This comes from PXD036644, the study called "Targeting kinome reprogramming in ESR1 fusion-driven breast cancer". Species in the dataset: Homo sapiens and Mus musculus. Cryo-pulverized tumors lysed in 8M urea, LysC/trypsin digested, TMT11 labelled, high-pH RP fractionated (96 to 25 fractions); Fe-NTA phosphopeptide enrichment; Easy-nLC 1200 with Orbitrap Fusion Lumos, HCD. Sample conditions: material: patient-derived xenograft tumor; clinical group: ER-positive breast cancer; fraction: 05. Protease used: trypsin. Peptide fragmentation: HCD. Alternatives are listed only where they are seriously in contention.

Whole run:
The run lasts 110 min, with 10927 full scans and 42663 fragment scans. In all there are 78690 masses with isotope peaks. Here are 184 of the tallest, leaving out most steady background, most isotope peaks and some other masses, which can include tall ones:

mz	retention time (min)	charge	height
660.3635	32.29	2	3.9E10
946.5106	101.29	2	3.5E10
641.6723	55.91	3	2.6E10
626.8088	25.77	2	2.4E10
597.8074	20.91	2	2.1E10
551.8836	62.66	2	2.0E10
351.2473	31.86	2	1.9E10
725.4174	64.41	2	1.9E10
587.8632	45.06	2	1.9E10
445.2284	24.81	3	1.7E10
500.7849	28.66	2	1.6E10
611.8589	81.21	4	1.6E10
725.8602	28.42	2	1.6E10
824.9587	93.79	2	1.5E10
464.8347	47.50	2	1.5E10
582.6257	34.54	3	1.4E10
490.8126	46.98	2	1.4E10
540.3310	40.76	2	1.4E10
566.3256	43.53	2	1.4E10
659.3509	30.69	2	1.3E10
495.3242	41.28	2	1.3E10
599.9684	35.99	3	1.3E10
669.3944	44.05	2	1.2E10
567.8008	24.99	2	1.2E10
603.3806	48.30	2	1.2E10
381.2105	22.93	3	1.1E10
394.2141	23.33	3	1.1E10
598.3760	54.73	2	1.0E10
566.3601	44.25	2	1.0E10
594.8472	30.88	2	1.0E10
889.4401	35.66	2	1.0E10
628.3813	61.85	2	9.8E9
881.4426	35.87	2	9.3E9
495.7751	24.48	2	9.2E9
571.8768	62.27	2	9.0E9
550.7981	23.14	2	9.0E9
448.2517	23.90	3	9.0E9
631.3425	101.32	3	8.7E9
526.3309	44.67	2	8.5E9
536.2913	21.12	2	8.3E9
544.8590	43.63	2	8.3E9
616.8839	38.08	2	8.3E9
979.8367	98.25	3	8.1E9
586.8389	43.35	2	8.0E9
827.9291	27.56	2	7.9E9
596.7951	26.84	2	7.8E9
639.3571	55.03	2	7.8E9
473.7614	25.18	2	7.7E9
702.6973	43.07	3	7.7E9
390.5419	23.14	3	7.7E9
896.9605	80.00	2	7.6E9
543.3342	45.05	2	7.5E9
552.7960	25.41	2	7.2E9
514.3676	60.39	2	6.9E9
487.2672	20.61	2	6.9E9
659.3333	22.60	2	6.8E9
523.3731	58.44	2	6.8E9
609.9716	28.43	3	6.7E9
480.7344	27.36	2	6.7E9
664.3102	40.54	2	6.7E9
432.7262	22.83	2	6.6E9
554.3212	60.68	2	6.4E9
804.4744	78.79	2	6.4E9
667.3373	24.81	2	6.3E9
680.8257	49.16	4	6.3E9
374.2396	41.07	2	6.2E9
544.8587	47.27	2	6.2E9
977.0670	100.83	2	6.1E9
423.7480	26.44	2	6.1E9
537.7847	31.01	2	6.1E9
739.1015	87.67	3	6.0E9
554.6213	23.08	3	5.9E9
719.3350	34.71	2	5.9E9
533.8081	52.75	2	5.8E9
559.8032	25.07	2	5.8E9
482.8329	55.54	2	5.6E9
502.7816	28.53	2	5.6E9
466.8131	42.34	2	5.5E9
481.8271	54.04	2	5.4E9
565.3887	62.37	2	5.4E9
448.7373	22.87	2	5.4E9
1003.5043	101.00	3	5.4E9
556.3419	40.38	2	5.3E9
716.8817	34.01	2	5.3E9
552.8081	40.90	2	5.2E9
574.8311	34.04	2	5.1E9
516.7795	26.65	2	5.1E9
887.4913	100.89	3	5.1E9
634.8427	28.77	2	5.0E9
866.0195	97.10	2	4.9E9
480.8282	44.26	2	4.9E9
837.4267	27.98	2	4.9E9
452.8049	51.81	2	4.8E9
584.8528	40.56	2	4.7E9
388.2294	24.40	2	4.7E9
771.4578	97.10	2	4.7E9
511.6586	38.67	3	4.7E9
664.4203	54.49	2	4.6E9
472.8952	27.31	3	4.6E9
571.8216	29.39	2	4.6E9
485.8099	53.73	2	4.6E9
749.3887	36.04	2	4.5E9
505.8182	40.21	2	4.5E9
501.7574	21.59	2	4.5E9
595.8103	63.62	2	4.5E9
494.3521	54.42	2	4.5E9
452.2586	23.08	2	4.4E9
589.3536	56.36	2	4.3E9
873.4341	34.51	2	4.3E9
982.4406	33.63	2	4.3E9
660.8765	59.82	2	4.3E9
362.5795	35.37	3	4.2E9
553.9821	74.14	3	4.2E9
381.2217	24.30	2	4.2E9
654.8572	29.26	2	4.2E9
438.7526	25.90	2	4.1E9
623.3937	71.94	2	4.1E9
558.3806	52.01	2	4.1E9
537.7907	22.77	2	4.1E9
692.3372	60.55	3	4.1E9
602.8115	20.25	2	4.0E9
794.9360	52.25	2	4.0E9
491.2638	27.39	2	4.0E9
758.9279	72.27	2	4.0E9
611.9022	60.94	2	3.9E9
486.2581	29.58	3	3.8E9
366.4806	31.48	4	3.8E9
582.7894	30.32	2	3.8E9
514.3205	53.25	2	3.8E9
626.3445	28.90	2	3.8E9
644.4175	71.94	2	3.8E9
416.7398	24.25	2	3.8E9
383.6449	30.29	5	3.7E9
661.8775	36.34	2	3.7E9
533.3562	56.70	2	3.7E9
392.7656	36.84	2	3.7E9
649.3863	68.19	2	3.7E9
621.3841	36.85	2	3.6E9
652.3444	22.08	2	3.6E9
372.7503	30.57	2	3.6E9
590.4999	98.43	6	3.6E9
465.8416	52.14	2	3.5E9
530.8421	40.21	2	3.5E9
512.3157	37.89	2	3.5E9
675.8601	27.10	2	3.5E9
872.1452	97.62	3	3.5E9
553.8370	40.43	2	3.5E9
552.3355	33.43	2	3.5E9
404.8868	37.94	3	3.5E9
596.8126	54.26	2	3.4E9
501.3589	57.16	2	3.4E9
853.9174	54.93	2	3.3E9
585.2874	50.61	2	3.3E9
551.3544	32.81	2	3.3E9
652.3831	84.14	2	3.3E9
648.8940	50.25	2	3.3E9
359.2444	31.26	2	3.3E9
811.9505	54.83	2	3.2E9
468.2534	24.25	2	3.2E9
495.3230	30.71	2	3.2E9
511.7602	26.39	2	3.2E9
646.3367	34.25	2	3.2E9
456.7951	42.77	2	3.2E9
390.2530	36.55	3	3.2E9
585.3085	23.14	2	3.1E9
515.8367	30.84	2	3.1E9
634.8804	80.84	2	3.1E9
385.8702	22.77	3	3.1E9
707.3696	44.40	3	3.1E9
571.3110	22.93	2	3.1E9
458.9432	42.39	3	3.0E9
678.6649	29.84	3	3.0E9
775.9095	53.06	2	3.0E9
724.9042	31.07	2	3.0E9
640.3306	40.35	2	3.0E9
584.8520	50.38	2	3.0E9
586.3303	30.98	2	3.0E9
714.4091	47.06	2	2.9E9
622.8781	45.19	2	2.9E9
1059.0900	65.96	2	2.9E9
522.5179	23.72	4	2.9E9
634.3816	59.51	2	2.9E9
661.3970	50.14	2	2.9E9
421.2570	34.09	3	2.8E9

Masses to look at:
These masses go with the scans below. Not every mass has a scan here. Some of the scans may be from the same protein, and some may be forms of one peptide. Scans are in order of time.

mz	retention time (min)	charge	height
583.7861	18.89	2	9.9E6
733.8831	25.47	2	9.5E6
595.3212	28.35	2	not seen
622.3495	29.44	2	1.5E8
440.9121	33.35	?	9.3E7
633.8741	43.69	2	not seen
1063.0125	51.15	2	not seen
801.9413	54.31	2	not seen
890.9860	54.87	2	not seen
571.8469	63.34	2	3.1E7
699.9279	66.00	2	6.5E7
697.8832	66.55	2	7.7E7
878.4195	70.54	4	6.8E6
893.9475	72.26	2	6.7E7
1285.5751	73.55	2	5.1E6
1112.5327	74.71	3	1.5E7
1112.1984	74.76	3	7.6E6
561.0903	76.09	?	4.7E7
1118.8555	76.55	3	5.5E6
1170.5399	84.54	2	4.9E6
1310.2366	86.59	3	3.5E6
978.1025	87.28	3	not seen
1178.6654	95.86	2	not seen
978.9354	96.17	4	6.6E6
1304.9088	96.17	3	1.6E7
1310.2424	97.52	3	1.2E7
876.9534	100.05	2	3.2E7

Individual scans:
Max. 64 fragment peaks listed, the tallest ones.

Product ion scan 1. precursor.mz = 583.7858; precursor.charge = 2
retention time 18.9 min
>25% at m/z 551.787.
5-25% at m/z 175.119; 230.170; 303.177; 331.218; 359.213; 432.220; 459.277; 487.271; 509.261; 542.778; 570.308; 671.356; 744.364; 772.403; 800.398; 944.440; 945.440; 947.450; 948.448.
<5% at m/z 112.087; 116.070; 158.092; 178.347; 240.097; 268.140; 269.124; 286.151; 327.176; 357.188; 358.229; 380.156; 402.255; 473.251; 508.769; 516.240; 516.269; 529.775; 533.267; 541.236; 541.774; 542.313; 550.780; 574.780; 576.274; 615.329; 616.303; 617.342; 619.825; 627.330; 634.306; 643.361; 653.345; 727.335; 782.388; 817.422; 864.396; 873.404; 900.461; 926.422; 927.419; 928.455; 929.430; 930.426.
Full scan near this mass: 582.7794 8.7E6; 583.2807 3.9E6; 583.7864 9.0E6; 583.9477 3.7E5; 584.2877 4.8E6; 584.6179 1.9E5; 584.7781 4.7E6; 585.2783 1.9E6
Candidates:
- [TMT6plex]-EQM[Oxidation]TEQR (prob. 0.99)
Protein: Inositol 1,4,5-trisphosphate-gated calcium channel ITPR3 (ITPR3, Q14573) (or a close relative)
Fragment matches:
prec-CH4SO^2	551.787
y(2)	303.177
b(5)-CH4SO	800.398
y(1)	175.119
a(2)	459.277
b(1)	359.213
b(2)	487.271
intact tag	230.170
y(3)	432.220
b(4)-CH4SO	671.356
y(6)-CH4SO	744.364
b(3)-CH4SO	570.308
a(1)	331.218
y(2)-NH3	286.151
y(1)-NH3	158.092
y(4)	533.267
y(4)-NH3	516.240
y(5)-CH4SO	616.303
b(6)-CH4SO	928.455
b(5)	864.396
R-NH3 immonium	112.087
b(3)	634.306
prec-H2O^2	574.780

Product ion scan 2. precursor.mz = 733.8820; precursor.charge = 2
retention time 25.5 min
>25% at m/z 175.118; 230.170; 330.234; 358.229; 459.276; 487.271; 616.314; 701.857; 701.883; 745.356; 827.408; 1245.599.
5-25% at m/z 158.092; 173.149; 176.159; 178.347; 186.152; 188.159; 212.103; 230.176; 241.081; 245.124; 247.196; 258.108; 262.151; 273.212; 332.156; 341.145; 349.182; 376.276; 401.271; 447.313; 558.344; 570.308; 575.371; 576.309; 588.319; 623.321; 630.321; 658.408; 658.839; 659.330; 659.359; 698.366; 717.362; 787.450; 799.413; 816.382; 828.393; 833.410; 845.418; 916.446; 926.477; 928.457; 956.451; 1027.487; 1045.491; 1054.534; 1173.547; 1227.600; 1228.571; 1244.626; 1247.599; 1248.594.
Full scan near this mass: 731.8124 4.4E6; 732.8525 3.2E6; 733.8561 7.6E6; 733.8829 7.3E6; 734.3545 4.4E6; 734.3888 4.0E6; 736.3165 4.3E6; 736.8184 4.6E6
Candidates:
- [TMT6plex]-QEEEM[Oxidation]QAK[TMT6plex] (prob. 0.99)
Protein: Myosin-11 (MYH11, P35749)
Fragment matches:
intact tag	230.170
b(2)	487.271
b(1)	358.229
a(1)	330.234
b(4)	745.356
prec-CH4SO^2	701.883
b(3)	616.314
a(2)	459.276
a(4)	717.362
y(1)	376.276
b(6)-CH4SO	956.451
y(2)	447.313
b(5)-CH4SO	828.393
y(4)-CH4SO	658.408
a(3)	588.319
y(3)	575.371
b(7)-CH4SO	1027.487
y(5)-CH4SO	787.450
y(3)-NH3	558.344

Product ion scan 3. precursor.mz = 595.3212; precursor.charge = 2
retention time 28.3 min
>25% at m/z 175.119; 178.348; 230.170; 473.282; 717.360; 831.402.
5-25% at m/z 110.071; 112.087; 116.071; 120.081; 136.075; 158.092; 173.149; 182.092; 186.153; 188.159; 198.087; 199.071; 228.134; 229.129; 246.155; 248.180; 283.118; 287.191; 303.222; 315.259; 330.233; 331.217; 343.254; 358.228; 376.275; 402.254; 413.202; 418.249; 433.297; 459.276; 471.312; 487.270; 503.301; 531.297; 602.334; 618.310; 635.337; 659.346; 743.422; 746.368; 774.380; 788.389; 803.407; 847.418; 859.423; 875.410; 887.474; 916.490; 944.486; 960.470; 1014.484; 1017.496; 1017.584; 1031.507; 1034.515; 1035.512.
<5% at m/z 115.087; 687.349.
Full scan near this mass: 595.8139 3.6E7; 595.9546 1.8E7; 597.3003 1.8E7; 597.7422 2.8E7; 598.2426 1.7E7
Candidates:
- [TMT6plex]-TAEADGGLAR (prob. 0.99)
Protein: Nitric oxide-associated protein 1 (NOA1, Q8NC60)
Fragment matches:
y(5)	473.282
intact tag	230.170
y(1)	175.119
b(7)	831.402
b(5)	717.360
b(3)	531.297
y(1)-NH3	158.092
R-NH3 immonium	112.087
y(2)-NH3	229.129
b(1)	331.217
y(7)	659.346
y(9)	859.423
b(8)	944.486
a(1)	303.222
b(4)	602.334
a(8)	916.490
b(2)	402.254
b(6)	774.380
a(7)	803.407
GGL internal	228.134
y(8)	788.389
a(3)	503.301
y(2)	246.155

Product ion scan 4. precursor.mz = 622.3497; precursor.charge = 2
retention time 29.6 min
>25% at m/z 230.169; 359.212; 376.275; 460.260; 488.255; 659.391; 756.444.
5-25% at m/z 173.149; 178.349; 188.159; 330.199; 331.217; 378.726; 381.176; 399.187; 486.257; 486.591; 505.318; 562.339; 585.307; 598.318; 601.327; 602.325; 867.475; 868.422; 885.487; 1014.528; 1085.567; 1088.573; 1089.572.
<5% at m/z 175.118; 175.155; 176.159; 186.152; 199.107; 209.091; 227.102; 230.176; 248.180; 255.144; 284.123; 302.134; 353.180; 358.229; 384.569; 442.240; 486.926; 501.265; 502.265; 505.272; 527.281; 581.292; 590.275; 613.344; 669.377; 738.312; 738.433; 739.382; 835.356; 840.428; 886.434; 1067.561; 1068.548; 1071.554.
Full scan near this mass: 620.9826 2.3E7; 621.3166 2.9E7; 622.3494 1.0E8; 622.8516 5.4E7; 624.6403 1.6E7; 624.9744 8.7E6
Candidates:
- [TMT6plex]-EEPPGEK[TMT6plex] (prob. 0.99)
Protein: Mitochondrial inner membrane m-AAA protease component AFG3L2 (AFG3L2, Q9Y4W6)
Fragment matches:
y(5)	756.444
intact tag	230.169
y(4)	659.391
b(2)	488.255
b(1)	359.212
a(2)	460.260
y(1)	376.275
a(1)	331.217
y(3)	562.339
b(3)	585.307
y(6)-H2O	867.475
y(5)^2	378.726
y(4)^2	330.199
y(2)	505.318
y(6)	885.487
EPPG internal	381.176
b(6)	868.422
PGE internal	284.123
y(5)-H2O	738.433
prec-H2O^2	613.344
EP-CO internal	199.107
a(6)	840.428
b(5)	739.382
EP-H2O internal	209.091
EP internal	227.102

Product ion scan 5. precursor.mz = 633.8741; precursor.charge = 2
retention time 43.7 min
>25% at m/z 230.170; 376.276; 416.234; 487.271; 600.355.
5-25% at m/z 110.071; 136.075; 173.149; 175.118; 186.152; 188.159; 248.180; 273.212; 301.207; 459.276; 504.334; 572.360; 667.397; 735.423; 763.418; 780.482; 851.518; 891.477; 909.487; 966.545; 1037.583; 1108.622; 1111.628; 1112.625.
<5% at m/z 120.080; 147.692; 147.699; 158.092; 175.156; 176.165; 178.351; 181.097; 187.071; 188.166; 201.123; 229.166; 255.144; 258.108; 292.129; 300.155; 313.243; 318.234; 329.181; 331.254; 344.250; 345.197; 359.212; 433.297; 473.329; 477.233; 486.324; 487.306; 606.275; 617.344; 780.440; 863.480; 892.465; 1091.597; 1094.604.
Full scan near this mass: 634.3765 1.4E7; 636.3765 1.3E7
Candidates:
- [TMT6plex]-ADALYQK[TMT6plex] (prob. 0.99)
Protein: Nitric oxide-associated protein 1 (NOA1, Q8NC60)
Fragment matches:
intact tag	230.170
b(2)	416.234
b(3)	487.271
b(4)	600.355
y(1)	376.276
y(3)	667.397
b(5)	763.418
y(2)	504.334
a(4)	572.360
y(5)	851.518
b(1)	301.207
a(1)	273.212
b(6)	891.477
a(5)	735.423
a(3)	459.276
y(6)	966.545
Y immonium	136.075
y(4)	780.482
y(2)-NH3	487.306
DAL internal	300.155
a(6)	863.480
DA internal	187.071
YQ internal	292.129
y(2)-H2O	486.324

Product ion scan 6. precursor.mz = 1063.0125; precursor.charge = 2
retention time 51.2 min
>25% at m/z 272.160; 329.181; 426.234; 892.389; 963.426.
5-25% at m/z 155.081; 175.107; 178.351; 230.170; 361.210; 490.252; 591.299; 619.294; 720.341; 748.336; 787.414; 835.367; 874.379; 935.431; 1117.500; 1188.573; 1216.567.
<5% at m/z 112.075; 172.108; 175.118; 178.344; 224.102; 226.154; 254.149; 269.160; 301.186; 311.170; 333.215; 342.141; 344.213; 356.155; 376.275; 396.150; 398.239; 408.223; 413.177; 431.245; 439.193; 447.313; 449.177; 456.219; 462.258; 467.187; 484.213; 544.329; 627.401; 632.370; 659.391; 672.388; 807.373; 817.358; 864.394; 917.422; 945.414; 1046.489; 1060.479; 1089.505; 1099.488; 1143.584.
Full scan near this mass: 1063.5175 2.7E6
Candidates:
- [TMT6plex]-NSLQDQLDEEM[Oxidation]EAK[TMT6plex] at M+1 (prob. 0.30)
Protein: Myosin-11 (MYH11, P35749), if the peptide is right
Fragment matches:
intact tag	230.170
b(5)	787.414
y(1)	376.275
b(1)	344.213
b(2)	431.245
b(4)	672.388
b(3)	544.329
y(4)-CH4SO	659.391
b(8)	1143.584
y(2)	447.313

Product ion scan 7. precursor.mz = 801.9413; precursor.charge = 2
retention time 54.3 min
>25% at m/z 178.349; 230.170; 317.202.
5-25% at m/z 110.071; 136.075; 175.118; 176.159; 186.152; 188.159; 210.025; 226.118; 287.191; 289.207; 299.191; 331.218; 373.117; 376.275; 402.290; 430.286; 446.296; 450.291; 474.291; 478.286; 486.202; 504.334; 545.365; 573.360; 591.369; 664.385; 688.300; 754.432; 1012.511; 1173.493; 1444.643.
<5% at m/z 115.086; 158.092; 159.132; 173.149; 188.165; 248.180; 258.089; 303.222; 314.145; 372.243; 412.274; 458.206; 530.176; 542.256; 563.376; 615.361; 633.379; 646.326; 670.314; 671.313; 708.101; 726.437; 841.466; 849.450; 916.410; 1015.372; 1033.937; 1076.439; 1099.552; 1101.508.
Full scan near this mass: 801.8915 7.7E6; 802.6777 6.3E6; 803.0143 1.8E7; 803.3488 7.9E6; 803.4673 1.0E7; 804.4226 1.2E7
Candidates:
- [TMT6plex]-TFLYSEEQK[TMT6plex] (prob. 0.99)
Protein: Nitric oxide-associated protein 1 (NOA1, Q8NC60)
Fragment matches:
intact tag	230.170
y(1)	376.275
b(2)	478.286
b(1)	331.218
b(3)	591.369
b(3)-H2O	573.360
a(2)	450.291
y(6)	1012.511
y(2)	504.334
Y immonium	136.075
b(4)	754.432
y(5)	849.450
a(1)	303.222
b(5)	841.466
a(4)	726.437
a(3)	563.376
y(3)-H2O	615.361
y(3)	633.379
b(7)	1099.552

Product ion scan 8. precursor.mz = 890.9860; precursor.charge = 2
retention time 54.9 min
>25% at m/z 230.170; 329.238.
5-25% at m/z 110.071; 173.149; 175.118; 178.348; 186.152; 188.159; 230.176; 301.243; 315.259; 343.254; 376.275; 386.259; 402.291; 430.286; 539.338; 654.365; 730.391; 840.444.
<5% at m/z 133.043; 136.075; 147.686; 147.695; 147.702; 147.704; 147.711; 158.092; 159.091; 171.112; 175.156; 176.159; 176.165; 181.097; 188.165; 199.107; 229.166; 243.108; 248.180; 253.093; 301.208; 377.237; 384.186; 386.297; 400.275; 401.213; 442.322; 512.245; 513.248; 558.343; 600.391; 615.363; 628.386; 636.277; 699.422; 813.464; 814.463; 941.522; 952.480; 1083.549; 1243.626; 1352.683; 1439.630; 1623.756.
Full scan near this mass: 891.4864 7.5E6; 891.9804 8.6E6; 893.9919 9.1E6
Candidates:
- [TMT6plex]-VTPTANQWDYK[TMT6plex] (prob. 0.99)
Protein: Inositol 1,4,5-trisphosphate-gated calcium channel ITPR3 (ITPR3, Q14573)
Fragment matches:
intact tag	230.170
b(1)	329.238
y(2)	539.338
y(1)	376.275
a(1)	301.243
b(2)	430.286
y(3)	654.365
a(2)	402.291
y(4)	840.444
W immonium	159.091
b(4)	628.386
PTAN internal	384.186
b(7)	941.522
Y immonium	136.075
b(5)	699.422
a(4)	600.391
b(6)	813.464
PTANQ internal	512.245

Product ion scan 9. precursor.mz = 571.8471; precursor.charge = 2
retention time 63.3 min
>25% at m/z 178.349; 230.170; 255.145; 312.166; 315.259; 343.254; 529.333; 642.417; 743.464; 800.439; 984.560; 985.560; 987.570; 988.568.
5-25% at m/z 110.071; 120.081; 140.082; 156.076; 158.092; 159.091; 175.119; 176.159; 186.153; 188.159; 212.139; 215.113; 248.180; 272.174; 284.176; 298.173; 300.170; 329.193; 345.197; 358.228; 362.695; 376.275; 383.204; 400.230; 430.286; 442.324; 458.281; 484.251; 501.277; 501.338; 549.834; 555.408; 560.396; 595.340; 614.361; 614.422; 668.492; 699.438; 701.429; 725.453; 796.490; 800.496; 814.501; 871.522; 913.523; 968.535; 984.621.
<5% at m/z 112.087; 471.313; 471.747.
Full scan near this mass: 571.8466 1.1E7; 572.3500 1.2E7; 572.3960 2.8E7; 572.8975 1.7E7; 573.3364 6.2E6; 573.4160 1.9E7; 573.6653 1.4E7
Candidates:
- [TMT6plex]-LWITAGPR (prob. 0.99)
Protein: Intraflagellar transport protein 52 homolog (IFT52, Q9Y366)
Fragment matches:
intact tag	230.170
y(7)	800.439
b(1)	343.254
b(2)	529.333
y(3)-NH3	312.166
y(2)-NH3	255.145
b(3)	642.417
a(1)	315.259
b(4)	743.464
y(1)	175.119
b(6)	871.522
y(5)	501.277
y(6)	614.361
y(1)-NH3	158.092
W immonium	159.091
b(5)	814.501
y(4)-NH3	383.204
b(4)-H2O	725.453
y(2)	272.174
y(4)	400.230
y(3)	329.193
a(2)	501.338
WI internal	300.170
a(3)	614.422
b(5)-H2O	796.490
y(5)-NH3	484.251
R-NH3 immonium	112.087

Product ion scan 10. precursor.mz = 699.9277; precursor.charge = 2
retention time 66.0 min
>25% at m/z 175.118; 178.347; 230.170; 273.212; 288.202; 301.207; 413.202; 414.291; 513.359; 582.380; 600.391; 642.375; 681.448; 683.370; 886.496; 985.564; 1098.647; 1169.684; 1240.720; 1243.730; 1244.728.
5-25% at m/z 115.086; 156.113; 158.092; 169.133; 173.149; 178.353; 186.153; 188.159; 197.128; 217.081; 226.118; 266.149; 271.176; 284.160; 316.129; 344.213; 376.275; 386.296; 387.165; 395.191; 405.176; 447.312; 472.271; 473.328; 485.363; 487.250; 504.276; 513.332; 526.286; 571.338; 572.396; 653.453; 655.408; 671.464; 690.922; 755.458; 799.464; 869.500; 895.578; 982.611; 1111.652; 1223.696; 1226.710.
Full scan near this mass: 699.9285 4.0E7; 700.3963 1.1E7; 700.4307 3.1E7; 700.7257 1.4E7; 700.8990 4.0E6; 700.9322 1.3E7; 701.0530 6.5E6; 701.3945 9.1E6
Candidates:
- [TMT6plex]-AIVSVPVSEIR (prob. 0.99)
Protein: Inositol 1,4,5-trisphosphate-gated calcium channel ITPR3 (ITPR3, Q14573)
Fragment matches:
intact tag	230.170
y(2)	288.202
b(4)	600.391
b(1)	301.207
y(1)	175.118
y(9)	985.564
b(2)	414.291
y(10)	1098.647
b(3)	513.359
y(8)	886.496
b(5)-H2O	681.448
b(4)-H2O	582.380
a(1)	273.212
y(6)-NH3	683.370
PVSE internal	413.202
y(2)-NH3	271.176
a(2)	386.296
VP internal	197.128
SVP internal	284.160
y(7)	799.464
VP-CO internal	169.133
y(1)-NH3	158.092
SVP-H2O internal	266.149
SE internal	217.081
b(9)	1111.652
b(7)	895.578
PVSEI internal	526.286
y(4)-NH3	487.250
prec-H2O^2	690.922
a(3)	485.363
b(8)	982.611
y(4)	504.276
a(4)	572.396

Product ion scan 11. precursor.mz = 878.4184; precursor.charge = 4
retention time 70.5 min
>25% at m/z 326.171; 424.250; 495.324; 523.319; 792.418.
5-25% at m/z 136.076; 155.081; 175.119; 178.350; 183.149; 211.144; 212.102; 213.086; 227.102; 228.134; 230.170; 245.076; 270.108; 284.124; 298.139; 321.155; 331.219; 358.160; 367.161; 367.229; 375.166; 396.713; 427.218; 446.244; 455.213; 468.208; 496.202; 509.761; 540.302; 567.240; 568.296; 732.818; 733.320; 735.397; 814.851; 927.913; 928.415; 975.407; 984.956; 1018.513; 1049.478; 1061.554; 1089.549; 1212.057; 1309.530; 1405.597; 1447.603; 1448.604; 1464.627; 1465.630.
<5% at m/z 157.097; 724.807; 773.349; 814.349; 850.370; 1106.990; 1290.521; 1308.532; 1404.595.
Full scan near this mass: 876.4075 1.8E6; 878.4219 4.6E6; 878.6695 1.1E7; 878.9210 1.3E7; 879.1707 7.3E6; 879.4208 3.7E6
Candidates:
- [TMT6plex]-HGVPDGPEAPLDELVGAYPNYNEEEEERR (prob. 0.90)
Protein: Protein unc-93 homolog B1 (Unc93b1, Q8VCW4, Mus musculus)
Fragment matches:
b(3)	523.319
b(2)	424.250
PLD internal	326.171
b(6)	792.418
a(3)	495.324
b(5)	735.397
y(1)	175.119
Y immonium	136.076
intact tag	230.170
PL-CO internal	183.149
PLDE internal	455.213
y(11)^2+i	733.320
b(1)	367.229
y(11)^2	732.818
y(15)^2+i	928.415
LDE internal	358.160
b(9)	1089.549
PDG internal	270.108
PN internal	212.102
y(11)-NH3+i	1448.604
b(8)	1018.513
DE internal	245.076
PE internal	227.102
PEA internal	298.139
y(11)-NH3	1447.603
y(15)^2	927.913
GP internal	155.081
PL internal	211.144
PDGPE internal	496.202
PDGP internal	367.161
b(8)^2	509.761
PLDEL internal	568.296
y(2)	331.219
b(6)^2	396.713
y(11)+i	1465.630
a(9)	1061.554
PD internal	213.086
VGA internal	228.134
YPN internal	375.166
PDGPEA internal	567.240
GPE internal	284.124
y(12)^2+i	814.851
y(11)	1464.627
GV internal	157.097
y(12)^2	814.349

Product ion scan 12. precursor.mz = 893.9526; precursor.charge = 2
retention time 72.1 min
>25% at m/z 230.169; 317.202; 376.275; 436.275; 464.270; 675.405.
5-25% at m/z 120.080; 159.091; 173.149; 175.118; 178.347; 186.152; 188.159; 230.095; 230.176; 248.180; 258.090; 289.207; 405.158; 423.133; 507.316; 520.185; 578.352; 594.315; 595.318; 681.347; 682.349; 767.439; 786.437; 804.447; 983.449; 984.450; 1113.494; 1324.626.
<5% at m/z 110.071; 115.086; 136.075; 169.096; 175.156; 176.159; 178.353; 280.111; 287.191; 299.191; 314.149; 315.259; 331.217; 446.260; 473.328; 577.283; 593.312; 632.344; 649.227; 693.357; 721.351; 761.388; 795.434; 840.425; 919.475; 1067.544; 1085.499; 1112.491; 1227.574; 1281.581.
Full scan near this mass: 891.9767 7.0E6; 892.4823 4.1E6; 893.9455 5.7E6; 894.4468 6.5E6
Candidates:
- [TMT6plex]-SFPC[Carbamidomethyl]FDEPAMK[TMT6plex] (prob. 0.90)
Protein: Aminopeptidase N (ANPEP, P15144)
Fragment matches:
intact tag	230.169
b(1)	317.202
y(4)	675.405
y(1)	376.275
a(2)	436.275
b(2)	464.270
a(1)	289.207
PC[Carbamidomethyl] internal	258.090
b(6)+i	984.450
y(2)	507.316
b(6)	983.449
PC[Carbamidomethyl]FD internal	520.185
F immonium	120.080
y(5)	804.447
PC[Carbamidomethyl]-CO internal	230.095
y(5)-H2O	786.437
FPC[Carbamidomethyl] internal	405.158
y(3)	578.352
C[Carbamidomethyl]FD internal	423.133
a(4)	693.357
b(7)	1112.491
b(4)	721.351
b(2)-H2O	446.260
y(6)	919.475
PC[Carbamidomethyl]FDE internal	649.227
PA internal	169.096

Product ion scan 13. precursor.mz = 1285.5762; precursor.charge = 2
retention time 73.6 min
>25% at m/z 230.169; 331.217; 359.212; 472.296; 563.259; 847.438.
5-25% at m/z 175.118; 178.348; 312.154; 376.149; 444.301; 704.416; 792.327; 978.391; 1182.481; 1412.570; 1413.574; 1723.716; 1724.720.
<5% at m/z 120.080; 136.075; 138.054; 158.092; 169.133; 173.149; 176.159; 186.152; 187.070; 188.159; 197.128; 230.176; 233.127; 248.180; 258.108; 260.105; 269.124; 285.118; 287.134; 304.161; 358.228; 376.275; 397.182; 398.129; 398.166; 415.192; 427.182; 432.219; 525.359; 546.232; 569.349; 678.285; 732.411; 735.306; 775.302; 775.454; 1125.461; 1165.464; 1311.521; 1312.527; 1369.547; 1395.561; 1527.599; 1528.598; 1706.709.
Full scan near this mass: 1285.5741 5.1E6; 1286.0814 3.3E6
Candidates:
- [TMT6plex]-ELPYDPVDTEGFGEGGDMQER (prob. 0.99)
Protein: Nitric oxide-associated protein 1 (NOA1, Q8NC60)
Fragment matches:
b(1)	359.212
y(4)	563.259
b(2)	472.296
intact tag	230.169
a(1)	331.217
b(5)	847.438
a(2)	444.301
y(1)	175.118
y(13)+i	1413.574
y(7)	792.327
y(13)	1412.570
PYD internal	376.149
y(11)	1182.481
y(16)	1723.716
DPV internal	312.154
a(4)	704.416
y(9)	978.391
b(3)	569.349
b(4)	732.411
y(1)-NH3	158.092
PV-CO internal	169.133
y(14)+i	1528.598
y(2)	304.161
MQ internal	260.105
y(3)-NH3	415.192
y(14)	1527.599
y(12)+i	1312.527
y(10)	1125.461
EG internal	187.070
PV internal	197.128
y(3)	432.219
y(4)-NH3	546.232
y(2)-NH3	287.134
y(5)	678.285
Y immonium	136.075
F immonium	120.080
y(7)-NH3	775.302
y(6)	735.306
y(12)	1311.521
y(11)-NH3	1165.464
DPVD internal	427.182
QE internal	258.108

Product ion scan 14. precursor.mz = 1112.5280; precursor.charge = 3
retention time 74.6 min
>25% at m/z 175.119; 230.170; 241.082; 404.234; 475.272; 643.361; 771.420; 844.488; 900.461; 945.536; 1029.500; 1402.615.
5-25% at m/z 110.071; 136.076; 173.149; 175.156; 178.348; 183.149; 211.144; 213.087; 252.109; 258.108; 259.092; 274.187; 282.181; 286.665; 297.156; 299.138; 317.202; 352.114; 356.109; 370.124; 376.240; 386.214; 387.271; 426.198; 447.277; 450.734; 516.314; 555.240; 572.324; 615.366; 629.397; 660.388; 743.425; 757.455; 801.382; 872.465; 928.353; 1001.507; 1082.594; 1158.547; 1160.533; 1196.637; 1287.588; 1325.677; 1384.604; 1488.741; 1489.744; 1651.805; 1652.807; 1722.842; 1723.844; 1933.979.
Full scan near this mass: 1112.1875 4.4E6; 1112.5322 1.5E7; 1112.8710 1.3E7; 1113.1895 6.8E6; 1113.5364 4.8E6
Candidates:
- [TMT6plex]-SSAPAQEEEEDPLAYYENHTSQIEIVR at M+1 (prob. 0.45)
Protein: Inositol 1,4,5-trisphosphate-gated calcium channel ITPR3 (ITPR3, Q14573), if the peptide is right
Fragment matches:
b(3)	475.272
b(5)	643.361
b(6)	771.420
b(11)	1402.615
b(7)	900.461
y(8)	945.536
b(8)	1029.500
b(2)	404.234
intact tag	230.170
y(1)	175.119
y(7)	844.488
EE-H2O internal	241.082
a(3)	447.277
PL-CO internal	183.149
PL internal	211.144
H immonium	110.071
y(3)	387.271
y(9)	1082.594
PLA internal	282.181
y(10)	1196.637
Y immonium	136.076
y(12)+i	1489.744
EE internal	259.092
y(12)	1488.741
PAQ internal	297.156
y(11)	1325.677
y(13)+i	1652.807
y(4)	516.314
y(13)	1651.805
a(5)	615.366
b(1)	317.202
b(9)	1158.547
y(14)+i	1723.844
b(4)	572.324
a(6)	743.425
y(5)	629.397
b(10)	1287.588
DP internal	213.087
PAQE internal	426.198
a(2)	376.240
a(7)	872.465
NH internal	252.109
y(14)	1722.842
y(2)	274.187
y(6)	757.455
a(8)	1001.507
QE internal	258.108
PAQEE internal	555.240
b(11)-H2O	1384.604

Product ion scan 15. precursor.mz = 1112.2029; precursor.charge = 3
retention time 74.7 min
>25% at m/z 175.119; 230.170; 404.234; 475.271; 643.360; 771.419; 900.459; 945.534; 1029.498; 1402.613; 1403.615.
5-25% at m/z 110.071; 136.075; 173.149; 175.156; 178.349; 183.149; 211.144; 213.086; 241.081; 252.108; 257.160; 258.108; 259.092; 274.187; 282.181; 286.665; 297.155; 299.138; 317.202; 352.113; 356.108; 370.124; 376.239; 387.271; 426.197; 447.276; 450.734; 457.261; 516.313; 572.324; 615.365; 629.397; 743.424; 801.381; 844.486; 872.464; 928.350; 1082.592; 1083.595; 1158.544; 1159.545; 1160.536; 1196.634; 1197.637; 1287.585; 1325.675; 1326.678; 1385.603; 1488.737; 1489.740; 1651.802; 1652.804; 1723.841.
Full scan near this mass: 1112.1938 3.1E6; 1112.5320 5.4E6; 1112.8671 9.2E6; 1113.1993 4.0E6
Candidates:
- [TMT6plex]-SSAPAQEEEEDPLAYYENHTSQIEIVR (prob. 0.99)
Protein: Inositol 1,4,5-trisphosphate-gated calcium channel ITPR3 (ITPR3, Q14573)
Fragment matches:
b(3)	475.271
b(5)	643.360
b(6)	771.419
y(1)	175.119
b(2)	404.234
b(7)	900.459
intact tag	230.170
b(11)+i	1403.615
b(8)	1029.498
b(11)	1402.613
y(8)	945.534
EE-H2O internal	241.081
a(3)	447.276
y(7)	844.486
PL-CO internal	183.149
Y immonium	136.075
PL internal	211.144
H immonium	110.071
EE internal	259.092
PLA internal	282.181
PAQ internal	297.155
y(10)+i	1197.637
y(13)+i	1652.804
y(3)	387.271
y(11)+i	1326.678
y(9)+i	1083.595
y(10)	1196.634
y(9)	1082.592
a(5)	615.365
y(4)	516.313
a(6)	743.424
y(11)	1325.675
b(1)	317.202
DP internal	213.086
b(10)	1287.585
y(12)	1488.737
a(2)	376.239
y(2)	274.187
b(4)	572.324
b(9)+i	1159.545
b(9)	1158.544
y(13)	1651.802
NH internal	252.108
PAQE internal	426.197
b(3)-H2O	457.261
QE internal	258.108
y(5)	629.397
y(2)-NH3	257.160
a(7)	872.464

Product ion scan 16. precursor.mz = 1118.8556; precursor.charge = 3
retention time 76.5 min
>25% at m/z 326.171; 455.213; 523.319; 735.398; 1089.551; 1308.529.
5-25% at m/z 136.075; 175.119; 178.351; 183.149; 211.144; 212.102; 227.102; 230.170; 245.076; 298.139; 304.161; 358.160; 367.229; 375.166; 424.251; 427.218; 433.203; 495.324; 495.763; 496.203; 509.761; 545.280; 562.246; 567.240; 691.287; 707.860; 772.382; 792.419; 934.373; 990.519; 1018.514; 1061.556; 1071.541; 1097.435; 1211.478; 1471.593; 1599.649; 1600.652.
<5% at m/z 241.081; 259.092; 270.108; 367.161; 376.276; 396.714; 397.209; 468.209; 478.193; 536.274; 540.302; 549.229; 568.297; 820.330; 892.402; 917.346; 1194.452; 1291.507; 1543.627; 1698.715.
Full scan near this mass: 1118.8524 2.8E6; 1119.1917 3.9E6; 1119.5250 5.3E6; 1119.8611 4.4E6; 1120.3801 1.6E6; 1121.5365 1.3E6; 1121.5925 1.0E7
Relative to scan 11, the neutral mass is about 156.10 Da lighter. Recurring here: scan 11's b(3), b(5), b(6), b(6)^2, b(8), b(8)^2, b(9) and y(1). Moved by the same mass: that scan's y(11) to 1308.529 (y(10) here).
Candidates:
- [TMT6plex]-HGVPDGPEAPLDELVGAYPNYNEEEEER (prob. 0.99)
Protein: Protein unc-93 homolog B1 (Unc93b1, Q8VCW4, Mus musculus)
Fragment matches:
b(3)	523.319
b(9)	1089.551
y(10)	1308.529
PLD internal	326.171
b(5)	735.398
PLDE internal	455.213
b(2)	424.251
b(8)	1018.514
a(3)	495.324
b(6)	792.419
b(8)^2	509.761
intact tag	230.170
y(1)	175.119
b(9)^2	545.280
PL-CO internal	183.149
PN internal	212.102
y(13)+i	1600.652
b(1)	367.229
y(2)	304.161
y(13)	1599.649
a(9)	1061.556
Y immonium	136.075
PL internal	211.144
PDGPEA internal	567.240
PDGPE internal	496.203
y(11)	1471.593
y(4)	562.246
y(8)	1097.435
y(7)	934.373
PEA internal	298.139
DE internal	245.076
y(5)	691.287
y(3)	433.203
LDE internal	358.160
y(9)	1211.478
b(13)^2	772.382
YPN internal	375.166
PE internal	227.102
b(12)^2	707.860
a(8)	990.519
b(9)-H2O	1071.541
y(6)	820.330
APLD internal	397.209
y(10)-NH3	1291.507
y(9)-NH3	1194.452
b(6)^2	396.714
b(9)-H2O^2	536.274
PLDEL internal	568.297
PDGP internal	367.161
PDG internal	270.108
y(14)	1698.715
EE internal	259.092
y(7)-NH3	917.346
EE-H2O internal	241.081

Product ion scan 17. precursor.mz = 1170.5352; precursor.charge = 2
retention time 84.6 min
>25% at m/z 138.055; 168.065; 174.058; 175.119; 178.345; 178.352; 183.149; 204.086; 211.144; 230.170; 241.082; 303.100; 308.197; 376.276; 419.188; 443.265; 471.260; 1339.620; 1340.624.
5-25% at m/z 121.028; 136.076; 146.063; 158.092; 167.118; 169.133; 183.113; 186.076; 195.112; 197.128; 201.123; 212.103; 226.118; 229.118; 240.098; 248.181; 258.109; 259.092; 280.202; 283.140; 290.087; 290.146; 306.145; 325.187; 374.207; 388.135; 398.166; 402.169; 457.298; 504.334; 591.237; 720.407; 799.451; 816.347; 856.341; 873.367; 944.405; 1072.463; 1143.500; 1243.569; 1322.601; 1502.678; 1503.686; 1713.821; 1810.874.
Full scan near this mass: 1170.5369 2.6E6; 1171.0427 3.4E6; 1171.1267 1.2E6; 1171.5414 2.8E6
Candidates:
- [Acetyl]-MEVEPPLYPVAGAAGPQGDEDR (prob. 0.90)
Protein: Protein unc-93 homolog B1 (Unc93b1, Q8VCW4, Mus musculus)
Fragment matches:
y(14)+i	1340.624
y(14)	1339.620
b(2)	303.100
PPL internal	308.197
b(1)	174.058
PPLY internal	471.260
y(1)	175.119
y(3)	419.188
y(11)	1072.463
y(12)	1143.500
b(3)	402.169
y(8)	873.367
a(1)	146.063
y(2)	290.146
y(9)	944.405
y(15)+i	1503.686
y(15)	1502.678
AGP internal	226.118
y(7)	816.347
Y immonium	136.076
y(14)-NH3	1322.601
PVAG internal	325.187
PLY internal	374.207
GPQ internal	283.140
y(8)-NH3	856.341
PQGD internal	398.166
y(1)-NH3	158.092
y(5)	591.237

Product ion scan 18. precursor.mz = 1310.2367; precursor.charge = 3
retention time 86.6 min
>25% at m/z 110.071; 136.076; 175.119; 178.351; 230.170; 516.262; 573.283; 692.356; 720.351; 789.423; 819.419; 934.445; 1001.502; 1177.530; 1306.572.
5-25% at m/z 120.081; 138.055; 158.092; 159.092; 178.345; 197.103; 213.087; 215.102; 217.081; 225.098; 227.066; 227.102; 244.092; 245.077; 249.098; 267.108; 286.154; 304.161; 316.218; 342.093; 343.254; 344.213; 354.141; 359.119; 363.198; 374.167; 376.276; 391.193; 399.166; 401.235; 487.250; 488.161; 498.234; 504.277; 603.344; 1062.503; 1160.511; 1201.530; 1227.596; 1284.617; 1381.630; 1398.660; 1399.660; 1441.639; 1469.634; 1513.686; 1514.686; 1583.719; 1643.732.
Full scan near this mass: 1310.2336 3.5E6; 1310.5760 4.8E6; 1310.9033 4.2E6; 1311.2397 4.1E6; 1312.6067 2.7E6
Candidates:
- [TMT6plex]-NGDGFVDQDEYIADM[Oxidation]FSHEDNGPEPDWVLSER (prob. 0.99)
Protein: Reticulocalbin-1 (Rcn1, Q05186, Mus musculus)
Fragment matches:
y(6)	789.423
b(5)	720.351
b(3)	516.262
b(7)	934.445
y(8)	1001.502
b(6)	819.419
intact tag	230.170
y(1)	175.119
b(9)	1177.530
a(5)	692.356
Y immonium	136.076
b(10)	1306.572
H immonium	110.071
b(4)	573.283
y(11)	1284.617
y(3)	391.193
y(4)	504.277
PDW internal	399.166
y(12)+i	1399.660
b(1)	344.213
y(12)	1398.660
DQ internal	244.092
SH internal	225.098
b(11)	1469.634
y(10)	1227.596
DQD internal	359.119
b(8)	1062.503
y(5)	603.344
F immonium	120.081
PDWV internal	498.234
y(13)+i	1514.686
W immonium	159.092
y(1)-NH3	158.092
SH-CO internal	197.103
PD internal	213.087
HE internal	267.108
b(2)	401.235
y(13)	1513.686
y(2)	304.161
DE internal	245.077
SE internal	217.081
y(3)-NH3	374.167
b(9)-NH3	1160.511
y(4)-NH3	487.250
PE internal	227.102
HE-H2O internal	249.098
a(1)	316.218
DQDE internal	488.161
a(11)	1441.639
y(2)-H2O	286.154
SHE internal	354.141
y(12)-NH3	1381.630
VD internal	215.102
DE-H2O internal	227.066

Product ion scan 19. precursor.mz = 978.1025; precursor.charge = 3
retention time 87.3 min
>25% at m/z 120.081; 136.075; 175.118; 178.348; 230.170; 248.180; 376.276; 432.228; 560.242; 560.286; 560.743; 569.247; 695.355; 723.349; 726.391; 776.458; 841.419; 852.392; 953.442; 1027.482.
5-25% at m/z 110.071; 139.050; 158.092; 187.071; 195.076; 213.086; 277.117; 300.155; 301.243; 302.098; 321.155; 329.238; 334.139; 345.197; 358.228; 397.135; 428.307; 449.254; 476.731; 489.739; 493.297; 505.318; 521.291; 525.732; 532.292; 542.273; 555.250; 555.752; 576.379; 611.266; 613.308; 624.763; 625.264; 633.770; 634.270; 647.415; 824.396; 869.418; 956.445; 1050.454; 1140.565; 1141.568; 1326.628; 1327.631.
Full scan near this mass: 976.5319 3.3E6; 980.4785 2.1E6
Candidates:
- [TMT6plex]-DSQYEM[Oxidation]DSEFEGELADDLAGFYR (prob. 0.90)
Protein: Aminopeptidase N (ANPEP, P15144)
Fragment matches:
b(3)	560.286
intact tag	230.170
b(4)	723.349
y(6)	726.391
F immonium	120.081
Y immonium	136.075
y(1)	175.118
y(7)	841.419
b(5)	852.392
a(4)	695.355
y(9)	1027.482
b(2)	432.228
a(3)	532.292
y(12)+i	1327.631
b(1)	345.197
y(2)-NH3	321.155
y(8)	956.445
y(10)+i	1141.568
y(4)	542.273
y(12)	1326.628
y(10)	1140.565
y(7)-NH3	824.396
b(7)-CH4SO	1050.454
ADD internal	302.098
y(5)	613.308
GEL internal	300.155
y(1)-NH3	158.092
FEG internal	334.139
EF internal	277.117
EG internal	187.071

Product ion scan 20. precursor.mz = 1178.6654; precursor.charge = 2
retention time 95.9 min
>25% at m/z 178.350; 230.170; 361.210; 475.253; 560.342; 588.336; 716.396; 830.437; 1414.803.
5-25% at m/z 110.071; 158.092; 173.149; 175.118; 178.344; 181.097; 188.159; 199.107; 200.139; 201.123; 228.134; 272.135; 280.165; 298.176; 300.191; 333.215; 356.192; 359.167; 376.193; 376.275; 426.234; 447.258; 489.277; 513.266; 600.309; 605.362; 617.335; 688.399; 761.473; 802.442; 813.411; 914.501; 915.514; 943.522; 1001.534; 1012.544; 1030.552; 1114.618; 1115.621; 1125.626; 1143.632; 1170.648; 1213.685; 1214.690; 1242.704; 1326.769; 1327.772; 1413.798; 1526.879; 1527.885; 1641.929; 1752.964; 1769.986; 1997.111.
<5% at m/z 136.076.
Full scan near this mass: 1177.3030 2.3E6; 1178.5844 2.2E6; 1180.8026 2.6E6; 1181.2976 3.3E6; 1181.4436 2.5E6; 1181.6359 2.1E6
Candidates:
- [TMT6plex]-MNIQNISIVLSPTVQISNR (prob. 0.98)
Protein: RalA-binding protein 1 (RALBP1, Q15311)
Fragment matches:
intact tag	230.170
b(2)	475.253
b(4)	716.396
b(5)	830.437
a(3)	560.342
b(1)	361.210
b(3)	588.336
y(13)+i	1414.803
a(1)	333.215
y(1)	175.118
b(7)	1030.552
PTVQ internal	426.234
y(13)	1413.798
y(11)+i	1214.690
a(2)	447.258
b(6)	943.522
y(8)	914.501
y(9)	1001.534
y(11)	1213.685
b(7)-H2O	1012.544
y(10)+i	1115.621
y(10)	1114.618
b(9)	1242.704
a(4)	688.399
NI internal	228.134
a(5)	802.442
b(8)	1143.632
LSP-H2O internal	280.165
b(8)-H2O	1125.626
y(12)+i	1327.772
y(5)	617.335
PT-H2O internal	181.097
IS internal	201.123
y(12)	1326.769
y(3)	376.193
y(1)-NH3	158.092
y(4)	489.277
PT internal	199.107
NIQ internal	356.192
y(2)-NH3	272.135
NI-CO internal	200.139
y(5)-NH3	600.309
y(14)	1526.879
y(3)-NH3	359.167
b(5)-NH3	813.411
LSP internal	298.176
SIV internal	300.191

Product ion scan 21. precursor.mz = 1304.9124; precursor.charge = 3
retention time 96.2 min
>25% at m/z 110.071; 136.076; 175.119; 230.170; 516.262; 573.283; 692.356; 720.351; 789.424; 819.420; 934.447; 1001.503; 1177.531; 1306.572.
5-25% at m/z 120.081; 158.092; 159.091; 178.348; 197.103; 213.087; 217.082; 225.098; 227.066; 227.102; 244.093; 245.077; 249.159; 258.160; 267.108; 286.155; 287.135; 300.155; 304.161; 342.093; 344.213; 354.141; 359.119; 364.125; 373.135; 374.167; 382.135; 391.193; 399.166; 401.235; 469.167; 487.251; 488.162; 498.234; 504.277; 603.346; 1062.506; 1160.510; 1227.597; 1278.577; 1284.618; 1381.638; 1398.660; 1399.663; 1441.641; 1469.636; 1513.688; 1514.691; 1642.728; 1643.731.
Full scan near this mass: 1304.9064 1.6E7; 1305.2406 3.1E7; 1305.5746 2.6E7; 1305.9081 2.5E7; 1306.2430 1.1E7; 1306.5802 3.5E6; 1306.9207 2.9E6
Compared with scan 18, this peptide measures about 15.97 Da lighter. Shared peaks include scan 18's y(4), y(5), y(6), y(8), y(10), y(11), y(12) and y(13).
Candidates:
- [TMT6plex]-NGDGFVDQDEYIADMFSHEDNGPEPDWVLSER (prob. 0.99)
Protein: Reticulocalbin-1 (Rcn1, Q05186, Mus musculus)
Fragment matches:
y(6)	789.424
b(5)	720.351
b(3)	516.262
b(6)	819.420
b(7)	934.447
y(8)	1001.503
H immonium	110.071
Y immonium	136.076
a(5)	692.356
y(1)	175.119
b(10)	1306.572
b(9)	1177.531
intact tag	230.170
b(4)	573.283
y(4)	504.277
SH internal	225.098
y(3)	391.193
y(12)+i	1399.663
DQD internal	359.119
DQ internal	244.093
PDW internal	399.166
b(1)	344.213
y(11)	1284.618
y(12)	1398.660
b(11)	1469.636
b(8)	1062.506
y(10)	1227.597
PDWV internal	498.234
y(5)	603.346
F immonium	120.081
HE internal	267.108
y(13)+i	1514.691
W immonium	159.091
DE internal	245.077
PD internal	213.087
y(14)+i	1643.731
HED internal	382.135
SH-CO internal	197.103
y(3)-NH3	374.167
y(13)	1513.688
SHE internal	354.141
IAD internal	300.155
b(2)	401.235
y(2)	304.161
WV-CO internal	258.160
DE-H2O internal	227.066
a(11)	1441.641
y(4)-NH3	487.251
DQDE internal	488.162
WV internal	286.155
a(10)	1278.577
SHED internal	469.167
y(12)-NH3	1381.638
HED-H2O internal	364.125
SE internal	217.082
PE internal	227.102
QDE internal	373.135
b(9)-NH3	1160.510
y(14)	1642.728
y(1)-NH3	158.092
y(2)-NH3	287.135

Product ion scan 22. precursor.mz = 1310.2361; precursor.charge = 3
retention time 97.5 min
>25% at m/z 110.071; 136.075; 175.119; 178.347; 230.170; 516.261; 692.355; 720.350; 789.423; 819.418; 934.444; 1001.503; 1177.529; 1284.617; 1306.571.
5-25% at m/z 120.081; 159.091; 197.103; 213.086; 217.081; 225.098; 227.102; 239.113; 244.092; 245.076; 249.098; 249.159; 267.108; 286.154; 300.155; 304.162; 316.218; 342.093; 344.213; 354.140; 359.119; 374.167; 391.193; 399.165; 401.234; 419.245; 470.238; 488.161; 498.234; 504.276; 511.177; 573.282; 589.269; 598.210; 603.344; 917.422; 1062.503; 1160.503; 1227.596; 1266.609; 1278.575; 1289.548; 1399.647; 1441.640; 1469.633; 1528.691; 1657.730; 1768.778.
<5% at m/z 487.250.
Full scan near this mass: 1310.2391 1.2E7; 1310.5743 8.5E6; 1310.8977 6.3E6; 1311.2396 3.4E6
The same precursor as scan 18, but 11 min later. Shared peaks include scan 18's y(2), y(3), y(4), y(5), y(6), y(8), y(10) and y(11).
Candidates:
- [TMT6plex]-NGDGFVDQDEYIADM[Oxidation]FSHEDNGPEPDWVLSER (prob. 0.95)
Protein: Reticulocalbin-1 (Rcn1, Q05186, Mus musculus)
Fragment matches:
y(6)	789.423
b(3)	516.261
y(11)	1284.617
b(5)	720.350
b(6)	819.418
b(7)	934.444
y(8)	1001.503
b(10)	1306.571
b(9)	1177.529
Y immonium	136.075
intact tag	230.170
y(1)	175.119
H immonium	110.071
a(5)	692.355
b(4)	573.282
SH internal	225.098
DQ internal	244.092
b(8)	1062.503
b(1)	344.213
b(11)	1469.633
PDW internal	399.165
y(4)	504.276
y(3)	391.193
DQD internal	359.119
y(10)	1227.596
HE internal	267.108
y(5)	603.344
F immonium	120.081
DE internal	245.076
PDWV internal	498.234
W immonium	159.091
PD internal	213.086
SHE internal	354.140
b(2)	401.234
a(10)	1278.575
y(3)-NH3	374.167
SH-CO internal	197.103
HE-CO internal	239.113
a(11)	1441.640
y(11)-H2O	1266.609
IAD internal	300.155
PE internal	227.102
WV internal	286.154
b(10)-NH3	1289.548
a(1)	316.218
SE internal	217.081
y(2)	304.162
b(7)-NH3	917.422
HE-H2O internal	249.098
DQDE internal	488.161
b(9)-NH3	1160.503
b(14)	1768.778
y(4)-NH3	487.250

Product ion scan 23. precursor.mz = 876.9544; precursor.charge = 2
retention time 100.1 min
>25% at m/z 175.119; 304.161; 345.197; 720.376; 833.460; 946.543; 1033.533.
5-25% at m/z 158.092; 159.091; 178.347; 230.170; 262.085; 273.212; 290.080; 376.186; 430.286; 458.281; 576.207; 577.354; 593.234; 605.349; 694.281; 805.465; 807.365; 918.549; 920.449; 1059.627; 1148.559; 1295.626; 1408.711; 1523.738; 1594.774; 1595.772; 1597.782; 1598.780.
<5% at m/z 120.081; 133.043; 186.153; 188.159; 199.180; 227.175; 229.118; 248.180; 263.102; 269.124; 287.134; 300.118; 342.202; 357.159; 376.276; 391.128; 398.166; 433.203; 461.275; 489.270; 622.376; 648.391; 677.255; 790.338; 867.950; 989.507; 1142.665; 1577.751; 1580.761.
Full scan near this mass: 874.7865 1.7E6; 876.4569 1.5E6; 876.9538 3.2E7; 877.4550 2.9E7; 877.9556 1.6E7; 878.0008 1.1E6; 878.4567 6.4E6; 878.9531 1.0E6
Candidates:
- [TMT6plex]-DLFDLILTC[Carbamidomethyl]EER (prob. 0.99)
Protein: RNA polymerase II subunit A C-terminal domain phosphatase SSU72 (SSU72, Q9NP77)
Fragment matches:
b(4)	720.376
b(5)	833.460
b(1)	345.197
y(8)	1033.533
y(1)	175.119
b(6)	946.543
y(2)	304.161
y(11)	1408.711
intact tag	230.170
b(2)	458.281
y(10)	1295.626
y(9)	1148.559
a(2)	430.286
y(6)	807.365
b(3)	605.349
LFD internal	376.186
y(7)	920.449
y(5)	694.281
b(7)	1059.627
y(1)-NH3	158.092
TC[Carbamidomethyl] internal	262.085
y(4)	593.234
a(3)	577.354
a(5)	805.465
C[Carbamidomethyl]E internal	290.080
a(6)	918.549
y(4)-NH3	576.207
LFDL internal	489.270
y(2)-NH3	287.134
y(3)	433.203
b(8)-H2O	1142.665
y(5)-NH3	677.255
TC[Carbamidomethyl]E internal	391.128
LI internal	227.175
C(cam) immonium	133.043
DLI internal	342.202
DL internal	229.118
F immonium	120.081
y(6)-NH3	790.338
LI-CO internal	199.180
prec-H2O^2	867.950
FD internal	263.102

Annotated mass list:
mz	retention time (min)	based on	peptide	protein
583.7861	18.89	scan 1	[TMT6plex]-EQM[Oxidation]TEQR	ITPR3 (or a close relative)
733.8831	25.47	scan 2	[TMT6plex]-QEEEM[Oxidation]QAK[TMT6plex]	MYH11
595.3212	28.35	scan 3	[TMT6plex]-TAEADGGLAR	NOA1
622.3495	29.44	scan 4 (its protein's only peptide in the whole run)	[TMT6plex]-EEPPGEK[TMT6plex]	AFG3L2 (rests on one peptide)
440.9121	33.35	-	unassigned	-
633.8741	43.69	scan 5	[TMT6plex]-ADALYQK[TMT6plex]	NOA1
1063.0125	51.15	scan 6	[TMT6plex]-NSLQDQLDEEM[Oxidation]EAK[TMT6plex] at M+1 (only a guess)	MYH11, if the peptide is right
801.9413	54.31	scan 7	[TMT6plex]-TFLYSEEQK[TMT6plex]	NOA1
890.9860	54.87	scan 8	[TMT6plex]-VTPTANQWDYK[TMT6plex]	ITPR3
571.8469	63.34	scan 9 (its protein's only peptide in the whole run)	[TMT6plex]-LWITAGPR	IFT52 (rests on one peptide)
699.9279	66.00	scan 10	[TMT6plex]-AIVSVPVSEIR	ITPR3
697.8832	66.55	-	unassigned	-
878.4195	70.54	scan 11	[TMT6plex]-HGVPDGPEAPLDELVGAYPNYNEEEEERR	Unc93b1
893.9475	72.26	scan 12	[TMT6plex]-SFPC[Carbamidomethyl]FDEPAMK[TMT6plex]	ANPEP
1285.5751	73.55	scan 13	[TMT6plex]-ELPYDPVDTEGFGEGGDMQER	NOA1
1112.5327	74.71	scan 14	[TMT6plex]-SSAPAQEEEEDPLAYYENHTSQIEIVR at M+1 (only a guess)	ITPR3, if the peptide is right
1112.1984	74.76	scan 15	[TMT6plex]-SSAPAQEEEEDPLAYYENHTSQIEIVR	ITPR3
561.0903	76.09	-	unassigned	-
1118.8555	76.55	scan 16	[TMT6plex]-HGVPDGPEAPLDELVGAYPNYNEEEEER	Unc93b1
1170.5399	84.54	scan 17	[Acetyl]-MEVEPPLYPVAGAAGPQGDEDR	Unc93b1
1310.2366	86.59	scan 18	[TMT6plex]-NGDGFVDQDEYIADM[Oxidation]FSHEDNGPEPDWVLSER	Rcn1
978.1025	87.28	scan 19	[TMT6plex]-DSQYEM[Oxidation]DSEFEGELADDLAGFYR	ANPEP
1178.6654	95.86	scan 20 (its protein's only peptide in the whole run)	[TMT6plex]-MNIQNISIVLSPTVQISNR	RALBP1 (rests on one peptide)
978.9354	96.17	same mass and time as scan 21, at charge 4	[TMT6plex]-NGDGFVDQDEYIADMFSHEDNGPEPDWVLSER	Rcn1
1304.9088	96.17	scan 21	[TMT6plex]-NGDGFVDQDEYIADMFSHEDNGPEPDWVLSER	Rcn1
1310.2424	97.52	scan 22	[TMT6plex]-NGDGFVDQDEYIADM[Oxidation]FSHEDNGPEPDWVLSER	Rcn1
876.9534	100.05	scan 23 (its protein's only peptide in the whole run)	[TMT6plex]-DLFDLILTC[Carbamidomethyl]EER	SSU72 (rests on one peptide)

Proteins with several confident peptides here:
- Scans 1, 8, 10 and 15: 4 peptides of Inositol 1,4,5-trisphosphate-gated calcium channel ITPR3 (ITPR3, Q14573). These scans cover residues 430-440, 1579-1589, 2102-2128 and 2648-2654 of its 2671 residues. 1 of the peptides could also come from a close relative. Scan 14 may belong here too.
- Scans 3, 5, 7 and 13: 4 peptides of Nitric oxide-associated protein 1 (NOA1, Q8NC60). These scans cover residues 51-71, 167-176, 442-450 and 574-580 of its 698 residues.
- Scans 11, 16 and 17: 3 peptides of Protein unc-93 homolog B1 (Unc93b1, Q8VCW4, Mus musculus). These scans cover residues 1-51 of its 598 residues.
- Scans 12 and 19: 2 peptides of Aminopeptidase N (ANPEP, P15144). These scans cover residues 173-195 and 220-230 of its 967 residues.